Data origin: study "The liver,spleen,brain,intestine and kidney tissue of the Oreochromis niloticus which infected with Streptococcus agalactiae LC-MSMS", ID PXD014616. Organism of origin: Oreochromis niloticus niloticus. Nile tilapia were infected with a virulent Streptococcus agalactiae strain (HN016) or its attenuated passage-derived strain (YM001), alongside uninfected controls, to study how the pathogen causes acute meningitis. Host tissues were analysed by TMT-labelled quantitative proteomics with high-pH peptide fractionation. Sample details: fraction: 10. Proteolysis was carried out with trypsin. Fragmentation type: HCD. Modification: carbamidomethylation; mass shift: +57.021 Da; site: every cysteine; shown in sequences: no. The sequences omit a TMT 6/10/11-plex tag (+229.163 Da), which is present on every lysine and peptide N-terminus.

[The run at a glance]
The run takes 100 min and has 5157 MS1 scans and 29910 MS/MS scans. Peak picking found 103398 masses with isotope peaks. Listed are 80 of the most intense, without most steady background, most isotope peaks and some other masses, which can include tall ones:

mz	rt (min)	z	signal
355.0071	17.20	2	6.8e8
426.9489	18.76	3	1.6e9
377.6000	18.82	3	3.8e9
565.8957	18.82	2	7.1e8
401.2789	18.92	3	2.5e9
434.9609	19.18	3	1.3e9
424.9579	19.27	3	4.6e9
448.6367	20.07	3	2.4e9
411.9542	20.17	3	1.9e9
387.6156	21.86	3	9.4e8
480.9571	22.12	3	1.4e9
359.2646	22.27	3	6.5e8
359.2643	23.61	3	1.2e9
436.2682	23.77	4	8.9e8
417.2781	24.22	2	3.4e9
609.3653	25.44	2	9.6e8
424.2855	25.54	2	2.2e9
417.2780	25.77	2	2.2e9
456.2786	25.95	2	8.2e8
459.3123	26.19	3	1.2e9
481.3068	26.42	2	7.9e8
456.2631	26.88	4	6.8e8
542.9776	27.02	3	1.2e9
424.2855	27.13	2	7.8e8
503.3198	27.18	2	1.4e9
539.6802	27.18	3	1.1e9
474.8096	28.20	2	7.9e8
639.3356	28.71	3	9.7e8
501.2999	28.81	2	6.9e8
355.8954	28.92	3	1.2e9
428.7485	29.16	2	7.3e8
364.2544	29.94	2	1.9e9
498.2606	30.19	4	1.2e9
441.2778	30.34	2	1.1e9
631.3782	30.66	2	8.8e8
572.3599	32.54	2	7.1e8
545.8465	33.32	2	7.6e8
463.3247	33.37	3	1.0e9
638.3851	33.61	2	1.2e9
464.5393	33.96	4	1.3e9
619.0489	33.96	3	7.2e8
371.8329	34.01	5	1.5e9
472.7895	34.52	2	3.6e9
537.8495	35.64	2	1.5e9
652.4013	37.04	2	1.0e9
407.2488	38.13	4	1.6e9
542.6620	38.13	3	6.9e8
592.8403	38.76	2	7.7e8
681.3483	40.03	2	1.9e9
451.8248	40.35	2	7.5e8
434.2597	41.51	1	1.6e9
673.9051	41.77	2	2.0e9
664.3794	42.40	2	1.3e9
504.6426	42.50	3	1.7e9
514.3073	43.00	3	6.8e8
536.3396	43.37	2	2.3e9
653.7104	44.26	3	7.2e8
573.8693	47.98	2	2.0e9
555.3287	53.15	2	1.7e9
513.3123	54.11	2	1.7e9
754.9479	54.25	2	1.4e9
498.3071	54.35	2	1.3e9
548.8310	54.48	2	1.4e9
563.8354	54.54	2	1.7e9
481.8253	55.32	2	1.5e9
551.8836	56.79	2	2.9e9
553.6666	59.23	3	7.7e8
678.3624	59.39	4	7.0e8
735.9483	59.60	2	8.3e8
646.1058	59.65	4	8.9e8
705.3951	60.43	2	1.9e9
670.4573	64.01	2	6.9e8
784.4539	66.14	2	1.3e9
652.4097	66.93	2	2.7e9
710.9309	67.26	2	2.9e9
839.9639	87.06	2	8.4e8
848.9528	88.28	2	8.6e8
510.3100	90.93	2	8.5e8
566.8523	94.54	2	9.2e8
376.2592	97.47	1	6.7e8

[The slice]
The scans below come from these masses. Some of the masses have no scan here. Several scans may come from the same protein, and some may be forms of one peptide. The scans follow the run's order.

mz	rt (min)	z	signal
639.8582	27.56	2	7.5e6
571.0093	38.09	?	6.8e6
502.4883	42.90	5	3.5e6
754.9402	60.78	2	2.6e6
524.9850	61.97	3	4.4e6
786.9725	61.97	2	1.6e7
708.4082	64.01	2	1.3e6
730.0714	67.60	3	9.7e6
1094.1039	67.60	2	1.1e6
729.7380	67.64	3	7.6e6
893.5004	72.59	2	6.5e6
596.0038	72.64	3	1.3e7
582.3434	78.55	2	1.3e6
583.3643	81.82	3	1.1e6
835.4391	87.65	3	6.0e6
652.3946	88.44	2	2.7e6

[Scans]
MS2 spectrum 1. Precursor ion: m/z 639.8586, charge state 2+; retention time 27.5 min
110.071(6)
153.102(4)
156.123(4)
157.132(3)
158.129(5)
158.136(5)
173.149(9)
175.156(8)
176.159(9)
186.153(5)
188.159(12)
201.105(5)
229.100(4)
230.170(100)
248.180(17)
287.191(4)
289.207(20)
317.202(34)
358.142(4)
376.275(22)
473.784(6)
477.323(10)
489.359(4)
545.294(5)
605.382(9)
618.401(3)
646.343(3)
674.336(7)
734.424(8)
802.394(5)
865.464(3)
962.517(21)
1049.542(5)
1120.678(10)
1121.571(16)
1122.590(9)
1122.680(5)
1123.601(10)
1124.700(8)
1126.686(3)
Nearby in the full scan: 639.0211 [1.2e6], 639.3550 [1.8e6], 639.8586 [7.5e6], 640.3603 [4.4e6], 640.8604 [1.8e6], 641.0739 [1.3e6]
Proposed peptide: SPMEQTK
Conf.: 99%
Peak assignments:
ion	m/z
whole tag	230.170
a1	289.207
b1	317.202
internal-PME	358.142
y1	376.275
y2	477.323
b3	545.294
y3	605.382
a4	646.343
b4	674.336
y4	734.424
b5	802.394
y5	865.464
y6	962.517

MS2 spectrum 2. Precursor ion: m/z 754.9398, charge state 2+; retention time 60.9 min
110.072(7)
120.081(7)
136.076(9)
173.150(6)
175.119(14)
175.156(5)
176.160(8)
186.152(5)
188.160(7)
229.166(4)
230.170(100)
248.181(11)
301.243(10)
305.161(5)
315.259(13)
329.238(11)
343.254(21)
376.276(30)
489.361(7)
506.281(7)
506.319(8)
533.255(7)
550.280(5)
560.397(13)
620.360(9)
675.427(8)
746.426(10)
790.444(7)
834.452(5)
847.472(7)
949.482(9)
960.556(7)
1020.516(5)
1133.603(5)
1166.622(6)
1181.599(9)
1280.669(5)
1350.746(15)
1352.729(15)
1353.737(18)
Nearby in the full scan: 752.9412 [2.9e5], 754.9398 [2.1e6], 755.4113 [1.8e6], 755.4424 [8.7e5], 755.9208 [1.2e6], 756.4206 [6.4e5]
Proposed peptide: LYNVDDALK
Conf.: 99%
Peak assignments:
ion	m/z
Y immonium	136.076
whole tag	230.170
a1	315.259
b1	343.254
y1	376.276
y2	489.361
b2	506.319
y3	560.397
b3	620.360
y4	675.427
prec-NH3^2	746.426
y5	790.444
b5	834.452
b6	949.482
b7	1020.516
b8	1133.603
y8	1166.622
Further peaks fit a co-eluting peptide: VSTQTTLPMFR [z=2] - y1 175.119, y4 550.280, b6 847.472, b7 960.556, y10 1181.599

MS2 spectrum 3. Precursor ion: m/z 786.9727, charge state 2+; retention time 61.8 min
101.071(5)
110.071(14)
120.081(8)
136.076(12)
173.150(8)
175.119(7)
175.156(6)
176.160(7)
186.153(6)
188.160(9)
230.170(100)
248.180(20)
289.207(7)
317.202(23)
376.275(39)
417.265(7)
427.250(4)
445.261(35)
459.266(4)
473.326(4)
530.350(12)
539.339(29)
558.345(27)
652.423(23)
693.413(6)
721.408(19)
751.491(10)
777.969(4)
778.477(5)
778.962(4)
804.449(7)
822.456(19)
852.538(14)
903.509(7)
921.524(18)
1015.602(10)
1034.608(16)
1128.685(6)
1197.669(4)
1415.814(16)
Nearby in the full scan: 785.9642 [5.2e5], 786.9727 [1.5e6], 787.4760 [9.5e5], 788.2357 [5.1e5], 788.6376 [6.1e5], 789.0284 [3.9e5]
Proposed peptide: SQLYTVIYK
Conf.: 99%
Peak assignments:
ion	m/z
Q immonium	101.071
Y immonium	136.076
whole tag	230.170
a1	289.207
b1	317.202
y1	376.275
a2	417.265
b2-H2O	427.250
b2	445.261
a3	530.350
y2	539.339
b3	558.345
y3	652.423
a4	693.413
b4	721.408
y4	751.491
prec-H2O^2	777.969
prec-H2O^2 isotope	778.477
b5-H2O	804.449
b5	822.456
y5	852.538
b6-H2O	903.509
b6	921.524
y6	1015.602
b7	1034.608
y7	1128.685
b8	1197.669

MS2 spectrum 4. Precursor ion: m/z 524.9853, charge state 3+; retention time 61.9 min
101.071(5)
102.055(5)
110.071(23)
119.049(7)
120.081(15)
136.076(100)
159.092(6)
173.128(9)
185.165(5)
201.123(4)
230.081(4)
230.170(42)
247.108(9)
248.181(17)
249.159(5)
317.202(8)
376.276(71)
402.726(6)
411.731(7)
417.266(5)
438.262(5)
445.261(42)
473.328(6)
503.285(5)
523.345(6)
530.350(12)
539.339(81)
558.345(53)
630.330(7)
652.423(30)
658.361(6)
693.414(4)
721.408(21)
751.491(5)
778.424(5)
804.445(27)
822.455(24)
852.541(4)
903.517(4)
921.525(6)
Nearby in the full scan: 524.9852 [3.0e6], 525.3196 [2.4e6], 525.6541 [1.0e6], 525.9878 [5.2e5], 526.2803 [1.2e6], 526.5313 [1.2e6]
Same neutral mass as scan 3, at another charge and at about the same time. The peaks in common include scan 3's b4, b5, b6, y1, y2, y3, y4 and y5.
Proposed peptide: SQLYTVIYK
Conf.: 99%
Peak assignments:
ion	m/z
Q immonium	101.071
Y immonium	136.076
internal-TV-CO	173.128
internal-TV	201.123
whole tag	230.170
b1	317.202
y1	376.276
a2	417.266
b2	445.261
a3	530.350
y2	539.339
b3	558.345
y3	652.423
a4	693.414
b4	721.408
y4	751.491
b5-H2O	804.445
b5	822.455
y5	852.541
b6-H2O	903.517
b6	921.525

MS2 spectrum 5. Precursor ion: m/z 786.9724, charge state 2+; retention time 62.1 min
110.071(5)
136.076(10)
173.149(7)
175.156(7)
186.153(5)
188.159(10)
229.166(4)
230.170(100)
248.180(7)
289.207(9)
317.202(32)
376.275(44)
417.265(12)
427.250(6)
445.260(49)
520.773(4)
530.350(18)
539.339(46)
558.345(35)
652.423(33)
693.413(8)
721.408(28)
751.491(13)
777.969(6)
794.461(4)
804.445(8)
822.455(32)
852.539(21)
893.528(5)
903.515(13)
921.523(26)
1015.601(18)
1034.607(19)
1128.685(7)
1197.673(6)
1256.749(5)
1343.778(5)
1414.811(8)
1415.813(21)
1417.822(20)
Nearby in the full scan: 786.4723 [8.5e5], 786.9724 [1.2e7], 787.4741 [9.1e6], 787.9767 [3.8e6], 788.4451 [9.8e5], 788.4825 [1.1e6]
Same precursor as scan 3 and at about the same time. Recurring here: scan 3's b8, y1, y2, y3, y4, y5, y6 and y7.
Proposed peptide: SQLYTVIYK
Conf.: 99%
Peak assignments:
ion	m/z
Y immonium	136.076
whole tag	230.170
a1	289.207
b1	317.202
y1	376.275
a2	417.265
b2-H2O	427.250
b2	445.260
a3	530.350
y2	539.339
b3	558.345
y3	652.423
a4	693.413
b4	721.408
y4	751.491
prec-H2O^2	777.969
a5	794.461
b5-H2O	804.445
b5	822.455
y5	852.539
a6	893.528
b6-H2O	903.515
b6	921.523
y6	1015.601
b7	1034.607
y7	1128.685
b8	1197.673
y8	1256.749

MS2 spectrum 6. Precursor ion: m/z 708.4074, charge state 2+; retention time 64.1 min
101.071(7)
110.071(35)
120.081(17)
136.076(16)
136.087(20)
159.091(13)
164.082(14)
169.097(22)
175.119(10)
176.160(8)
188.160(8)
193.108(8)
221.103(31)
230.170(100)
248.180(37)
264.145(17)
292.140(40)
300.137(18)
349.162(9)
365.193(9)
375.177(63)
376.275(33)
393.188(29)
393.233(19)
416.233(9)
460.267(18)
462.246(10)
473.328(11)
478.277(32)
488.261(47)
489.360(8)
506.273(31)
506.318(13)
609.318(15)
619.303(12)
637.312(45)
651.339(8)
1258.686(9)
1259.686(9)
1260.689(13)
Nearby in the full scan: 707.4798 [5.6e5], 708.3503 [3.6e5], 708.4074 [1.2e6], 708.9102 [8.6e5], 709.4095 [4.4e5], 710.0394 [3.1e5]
Proposed peptide: YIINCFK
Conf.: 35%
Peak assignments:
ion	m/z
F immonium	120.081
Y immonium	136.076
whole tag	230.170
y1	376.275
b1	393.233
b2	506.318

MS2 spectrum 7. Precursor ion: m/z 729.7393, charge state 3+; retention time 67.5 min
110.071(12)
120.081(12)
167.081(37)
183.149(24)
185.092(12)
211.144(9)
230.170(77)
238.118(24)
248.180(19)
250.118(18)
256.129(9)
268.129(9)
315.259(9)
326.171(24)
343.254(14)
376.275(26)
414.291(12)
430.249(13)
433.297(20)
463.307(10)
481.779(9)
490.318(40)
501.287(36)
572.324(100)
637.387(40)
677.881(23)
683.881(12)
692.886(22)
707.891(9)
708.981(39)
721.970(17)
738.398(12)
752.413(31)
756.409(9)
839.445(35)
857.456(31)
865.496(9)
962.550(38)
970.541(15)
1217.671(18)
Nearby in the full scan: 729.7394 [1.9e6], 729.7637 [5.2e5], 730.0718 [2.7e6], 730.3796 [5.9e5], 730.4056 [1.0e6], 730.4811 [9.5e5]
Proposed peptide: EAAAPSTIPSAPLDFGGK
Conf.: 99%
Peak assignments:
ion	m/z
F immonium	120.081
internal-PS-H2O	167.081
internal-IP-CO	183.149
internal-PS	185.092
internal-IP	211.144
whole tag	230.170
internal-APS-H2O	238.118
internal-APS	256.129
internal-PLD	326.171
y1	376.275
b2	430.249
y2	433.297
y7^2	481.779
y3	490.318
b3	501.287
b4	572.324
y4	637.387
y12-NH3^2	707.891
b6-H2O	738.398
y5	752.413
b6	756.409
b7-H2O	839.445
b7	857.456
y6	865.496
y7	962.550
b8	970.541
y10	1217.671

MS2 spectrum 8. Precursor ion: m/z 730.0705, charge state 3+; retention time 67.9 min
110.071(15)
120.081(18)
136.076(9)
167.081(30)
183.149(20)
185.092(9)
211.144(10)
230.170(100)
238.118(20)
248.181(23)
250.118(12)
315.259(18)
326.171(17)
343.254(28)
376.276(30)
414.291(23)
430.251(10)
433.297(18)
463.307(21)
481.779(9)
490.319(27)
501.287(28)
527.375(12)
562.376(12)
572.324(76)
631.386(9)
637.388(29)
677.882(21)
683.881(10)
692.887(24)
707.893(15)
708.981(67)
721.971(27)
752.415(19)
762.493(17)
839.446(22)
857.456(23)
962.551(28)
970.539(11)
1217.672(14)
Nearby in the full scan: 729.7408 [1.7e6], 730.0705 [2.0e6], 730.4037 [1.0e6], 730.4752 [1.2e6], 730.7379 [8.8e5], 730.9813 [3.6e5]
Proposed peptide: EAAAPSTIPSAPLDFGGK at M+1
Conf.: 99%
Peak assignments:
ion	m/z
F immonium	120.081
internal-PS-H2O	167.081
internal-IP-CO	183.149
internal-PS	185.092
internal-IP	211.144
whole tag	230.170
internal-PLD	326.171
y1	376.276
b2	430.251
y2	433.297
y7^2	481.779
y3	490.319
b3	501.287
b4	572.324
y4	637.388
y12-NH3^2	707.893
y5	752.415
b7-H2O	839.446
b7	857.456
y7	962.551
b8	970.539
y10	1217.672

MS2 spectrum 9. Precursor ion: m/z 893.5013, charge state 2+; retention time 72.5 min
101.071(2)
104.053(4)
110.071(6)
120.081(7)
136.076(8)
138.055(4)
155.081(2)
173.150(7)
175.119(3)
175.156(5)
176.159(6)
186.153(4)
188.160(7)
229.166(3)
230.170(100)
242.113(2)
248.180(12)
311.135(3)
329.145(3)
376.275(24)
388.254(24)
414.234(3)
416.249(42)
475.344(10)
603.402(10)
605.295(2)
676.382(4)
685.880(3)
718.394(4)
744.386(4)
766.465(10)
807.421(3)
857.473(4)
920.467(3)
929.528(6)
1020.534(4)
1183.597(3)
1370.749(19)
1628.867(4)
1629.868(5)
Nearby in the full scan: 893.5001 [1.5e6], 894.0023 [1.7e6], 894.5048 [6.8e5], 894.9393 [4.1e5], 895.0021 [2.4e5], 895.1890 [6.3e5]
Proposed peptide: WPGSSLYYQVK
Conf.: 99%
Peak assignments:
ion	m/z
Q immonium	101.071
Y immonium	136.076
internal-PG	155.081
whole tag	230.170
internal-PGS	242.113
internal-PGSS	329.145
y1	376.275
a1	388.254
b1	416.249
y2	475.344
y3	603.402
internal-PGSSLY	605.295
y10^2	685.880
b5	744.386
y4	766.465
b6	857.473
y5	929.528
b7	1020.534
b8	1183.597
y10	1370.749

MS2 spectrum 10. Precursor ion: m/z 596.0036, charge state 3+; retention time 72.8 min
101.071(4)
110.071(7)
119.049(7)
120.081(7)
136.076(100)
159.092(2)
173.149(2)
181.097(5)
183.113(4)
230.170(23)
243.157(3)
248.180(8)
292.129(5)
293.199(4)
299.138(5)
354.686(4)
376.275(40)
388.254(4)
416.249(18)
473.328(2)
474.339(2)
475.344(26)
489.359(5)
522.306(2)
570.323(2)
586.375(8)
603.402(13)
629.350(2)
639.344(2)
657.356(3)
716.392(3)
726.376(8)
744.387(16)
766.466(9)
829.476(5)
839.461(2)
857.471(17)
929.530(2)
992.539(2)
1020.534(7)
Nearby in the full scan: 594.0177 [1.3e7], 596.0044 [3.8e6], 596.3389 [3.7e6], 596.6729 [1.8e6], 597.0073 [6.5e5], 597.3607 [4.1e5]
The same neutral mass as scan 9, in a different charge state and at about the same time. Shared peaks include scan 9's b5, b6, b7, y1, y2, y3, y4 and y5.
Proposed peptide: WPGSSLYYQVK
Conf.: 99%
Peak assignments:
ion	m/z
Q immonium	101.071
Y immonium	136.076
W immonium	159.092
whole tag	230.170
internal-YQ	292.129
y1	376.275
a1	388.254
b1	416.249
y2	475.344
b3	570.323
y3-NH3	586.375
y3	603.402
b4-H2O	639.344
b4	657.356
a5	716.392
b5-H2O	726.376
b5	744.387
y4	766.466
a6	829.476
b6-H2O	839.461
b6	857.471
y5	929.530
a7	992.539
b7	1020.534

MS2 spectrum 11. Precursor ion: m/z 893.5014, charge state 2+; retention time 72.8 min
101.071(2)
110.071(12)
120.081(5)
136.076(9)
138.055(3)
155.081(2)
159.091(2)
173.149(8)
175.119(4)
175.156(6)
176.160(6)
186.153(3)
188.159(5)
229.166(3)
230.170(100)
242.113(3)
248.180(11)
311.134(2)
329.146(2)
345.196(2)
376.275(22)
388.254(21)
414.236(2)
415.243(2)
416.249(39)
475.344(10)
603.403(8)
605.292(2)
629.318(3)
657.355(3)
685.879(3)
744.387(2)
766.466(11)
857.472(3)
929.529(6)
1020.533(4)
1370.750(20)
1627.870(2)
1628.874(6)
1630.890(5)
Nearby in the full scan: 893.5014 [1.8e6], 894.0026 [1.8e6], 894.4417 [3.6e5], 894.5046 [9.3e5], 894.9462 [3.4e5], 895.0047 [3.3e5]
The same precursor as scan 9 and at about the same time. Recurring here: that scan's b7, y1, y2, y3, y4, y5, y10 and y10^2.
Proposed peptide: WPGSSLYYQVK
Conf.: 99%
Peak assignments:
ion	m/z
Q immonium	101.071
Y immonium	136.076
internal-PG	155.081
W immonium	159.091
whole tag	230.170
internal-PGS	242.113
internal-PGSS	329.146
y1	376.275
a1	388.254
b1	416.249
y2	475.344
y3	603.403
internal-PGSSLY	605.292
b4	657.355
y10^2	685.879
b5	744.387
y4	766.466
b6	857.472
y5	929.529
b7	1020.533
y10	1370.750

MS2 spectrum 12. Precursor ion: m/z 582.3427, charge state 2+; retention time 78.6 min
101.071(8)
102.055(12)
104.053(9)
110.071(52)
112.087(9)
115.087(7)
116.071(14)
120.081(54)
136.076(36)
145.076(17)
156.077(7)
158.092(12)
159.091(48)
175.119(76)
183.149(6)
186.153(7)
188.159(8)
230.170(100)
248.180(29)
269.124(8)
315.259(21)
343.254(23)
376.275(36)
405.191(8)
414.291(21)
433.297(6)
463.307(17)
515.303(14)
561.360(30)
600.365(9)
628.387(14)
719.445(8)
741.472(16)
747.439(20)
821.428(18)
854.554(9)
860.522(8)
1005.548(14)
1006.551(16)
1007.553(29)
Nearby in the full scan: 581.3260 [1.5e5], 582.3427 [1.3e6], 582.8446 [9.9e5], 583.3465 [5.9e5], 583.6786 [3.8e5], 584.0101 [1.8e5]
Proposed peptide: IAFWLER
Conf.: 99%
Peak assignments:
ion	m/z
E immonium	102.055
R-NH3 immonium	112.087
F immonium	120.081
y1-NH3	158.092
W immonium	159.091
y1	175.119
whole tag	230.170
a1	315.259
b1	343.254
internal-AFW	405.191
b2	414.291
b3	561.360
a4	719.445
b4	747.439
y6	821.428
b5	860.522

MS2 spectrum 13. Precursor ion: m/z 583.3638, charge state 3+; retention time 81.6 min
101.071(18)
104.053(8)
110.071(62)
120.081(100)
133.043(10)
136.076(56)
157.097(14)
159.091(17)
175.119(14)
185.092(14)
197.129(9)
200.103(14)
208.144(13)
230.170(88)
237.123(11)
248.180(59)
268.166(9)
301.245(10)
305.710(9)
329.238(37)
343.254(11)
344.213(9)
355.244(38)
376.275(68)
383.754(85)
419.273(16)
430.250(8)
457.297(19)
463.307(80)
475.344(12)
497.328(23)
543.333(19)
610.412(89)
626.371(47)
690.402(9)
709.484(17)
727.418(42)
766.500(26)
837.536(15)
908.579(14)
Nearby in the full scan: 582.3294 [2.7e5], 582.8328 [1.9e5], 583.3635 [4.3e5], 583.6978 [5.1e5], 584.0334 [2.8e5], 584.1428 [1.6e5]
Proposed peptide: VPALVGAALTYSK
Conf.: 99%
Peak assignments:
ion	m/z
Y immonium	136.076
internal-VG	157.097
internal-GAA	200.103
whole tag	230.170
a1	301.245
b1	329.238
y1	376.275
y2	463.307
b3	497.328
b4	610.412
y3	626.371
b5	709.484
y4	727.418
b6	766.500
b7	837.536
b8	908.579

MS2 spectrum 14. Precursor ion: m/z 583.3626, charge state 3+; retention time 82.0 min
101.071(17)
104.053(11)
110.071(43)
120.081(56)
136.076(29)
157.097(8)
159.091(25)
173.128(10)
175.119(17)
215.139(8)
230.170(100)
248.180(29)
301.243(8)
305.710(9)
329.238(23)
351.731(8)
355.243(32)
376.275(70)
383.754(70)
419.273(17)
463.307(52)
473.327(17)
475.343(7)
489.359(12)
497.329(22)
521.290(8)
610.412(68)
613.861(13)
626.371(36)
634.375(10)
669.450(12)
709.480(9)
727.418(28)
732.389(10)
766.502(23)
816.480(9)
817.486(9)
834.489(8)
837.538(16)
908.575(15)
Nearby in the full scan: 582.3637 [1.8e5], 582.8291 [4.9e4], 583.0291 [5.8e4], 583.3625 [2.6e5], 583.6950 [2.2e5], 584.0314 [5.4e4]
The same precursor as scan 13 and at about the same time. The peaks in common include that scan's b5, b6, b7, b8, y1, y2, y3 and y4.
Proposed peptide: VPALVGAALTYSK
Conf.: 99%
Peak assignments:
ion	m/z
Y immonium	136.076
internal-VG	157.097
internal-LT	215.139
whole tag	230.170
a1	301.243
b1	329.238
y1	376.275
y2	463.307
b3	497.329
b4	610.412
y3	626.371
b5	709.480
y4	727.418
b6	766.502
b7	837.538
b8	908.575

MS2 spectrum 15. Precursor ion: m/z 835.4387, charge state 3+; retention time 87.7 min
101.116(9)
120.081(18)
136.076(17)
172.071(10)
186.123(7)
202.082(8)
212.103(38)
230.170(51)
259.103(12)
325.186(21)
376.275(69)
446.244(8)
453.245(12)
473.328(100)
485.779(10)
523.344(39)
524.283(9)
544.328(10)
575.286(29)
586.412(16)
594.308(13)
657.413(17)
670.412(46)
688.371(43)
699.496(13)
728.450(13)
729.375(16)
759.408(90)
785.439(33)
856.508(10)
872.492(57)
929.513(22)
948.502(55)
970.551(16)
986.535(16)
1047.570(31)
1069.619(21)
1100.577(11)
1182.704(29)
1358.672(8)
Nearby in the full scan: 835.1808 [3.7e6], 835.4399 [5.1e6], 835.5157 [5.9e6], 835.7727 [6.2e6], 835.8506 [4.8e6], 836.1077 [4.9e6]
Proposed peptide: SEELALGGNSGNVVYDFFK
Conf.: 99%
Peak assignments:
ion	m/z
F immonium	120.081
Y immonium	136.076
internal-GN	172.071
internal-NS	202.082
whole tag	230.170
internal-GNS	259.103
y1	376.275
b2	446.244
y2	523.344
b3	575.286
y3	670.412
b4	688.371
b5	759.408
y4	785.439
b6	872.492
b7	929.513
y5	948.502
b8	986.535
y6	1047.570
b9	1100.577
b12	1358.672

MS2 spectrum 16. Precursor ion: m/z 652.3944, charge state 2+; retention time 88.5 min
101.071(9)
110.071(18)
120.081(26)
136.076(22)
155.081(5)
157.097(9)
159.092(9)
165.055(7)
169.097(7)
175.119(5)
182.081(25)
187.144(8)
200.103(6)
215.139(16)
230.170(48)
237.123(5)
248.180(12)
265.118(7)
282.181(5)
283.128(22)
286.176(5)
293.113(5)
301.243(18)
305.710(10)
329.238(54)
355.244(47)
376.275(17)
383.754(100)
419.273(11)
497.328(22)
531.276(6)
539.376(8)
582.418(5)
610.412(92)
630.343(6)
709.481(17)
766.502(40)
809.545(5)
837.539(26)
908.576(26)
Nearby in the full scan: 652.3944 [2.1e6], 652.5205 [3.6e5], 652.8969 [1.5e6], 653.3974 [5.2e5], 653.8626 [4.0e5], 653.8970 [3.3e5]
Compared with scan 14, the neutral mass is about 444.29 Da lighter. Shared peaks include that scan's b1, b3, b4, b5, b6, b7 and b8. Shifted by that mass: that scan's y3 to 182.081 (y1 here), y4 to 283.128 (y2 here).
Proposed peptide: VPALVGAALTY
Conf.: 99%
Peak assignments:
ion	m/z
Y immonium	136.076
internal-VG	157.097
internal-PA	169.097
y1	182.081
internal-LT-CO	187.144
internal-GAA	200.103
internal-LT	215.139
whole tag	230.170
y2-H2O	265.118
internal-PAL	282.181
y2	283.128
internal-ALT	286.176
a1	301.243
b1	329.238
b3	497.328
a4	582.418
b4	610.412
b5	709.481
b6	766.502
a7	809.545
b7	837.539
b8	908.576

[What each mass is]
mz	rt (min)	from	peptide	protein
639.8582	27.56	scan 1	SPMEQTK	LBR
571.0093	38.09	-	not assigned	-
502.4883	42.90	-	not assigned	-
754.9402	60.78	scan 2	LYNVDDALK	MOSPD2
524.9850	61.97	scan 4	SQLYTVIYK	LBR
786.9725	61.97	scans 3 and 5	SQLYTVIYK	LBR
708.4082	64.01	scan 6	YIINCFK (only a guess)	MOSPD2, if the peptide is right
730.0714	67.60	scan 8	EAAAPSTIPSAPLDFGGK at M+1	LBR
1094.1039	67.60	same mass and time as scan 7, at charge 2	EAAAPSTIPSAPLDFGGK	LBR
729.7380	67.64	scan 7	EAAAPSTIPSAPLDFGGK	LBR
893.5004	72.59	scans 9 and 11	WPGSSLYYQVK	LBR
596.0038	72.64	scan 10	WPGSSLYYQVK	LBR
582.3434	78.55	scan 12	IAFWLER	MOSPD2
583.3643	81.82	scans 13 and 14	VPALVGAALTYSK	ATP synthase, H+ transporting, mitochondrial F0 complex, subunit g (A0A669CAJ2)
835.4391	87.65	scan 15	SEELALGGNSGNVVYDFFK	LBR
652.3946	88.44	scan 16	VPALVGAALTY	ATP synthase, H+ transporting, mitochondrial F0 complex, subunit g (A0A669CAJ2)

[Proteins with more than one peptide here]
- Scans 1, 3, 4, 5, 7, 8, 9, 10, 11 and 15: 5 peptides of Delta(14)-sterol reductase LBR (LBR, I3JZS4). These scans cover residues 16-26, 34-42, 125-131, 199-216 and 357-375 of its 620 residues.
- Scans 2 and 12: 2 peptides of Motile sperm domain containing 2 (MOSPD2, A0A669C4E5). These scans cover residues 59-67 and 133-139 of its 552 residues. Scan 6 may belong here too.
- Scans 13, 14 and 16: 2 peptides of ATP synthase, H+ transporting, mitochondrial F0 complex, subunit g (LOC100712330, A0A669CAJ2). These scans cover residues 69-81 of its 160 residues.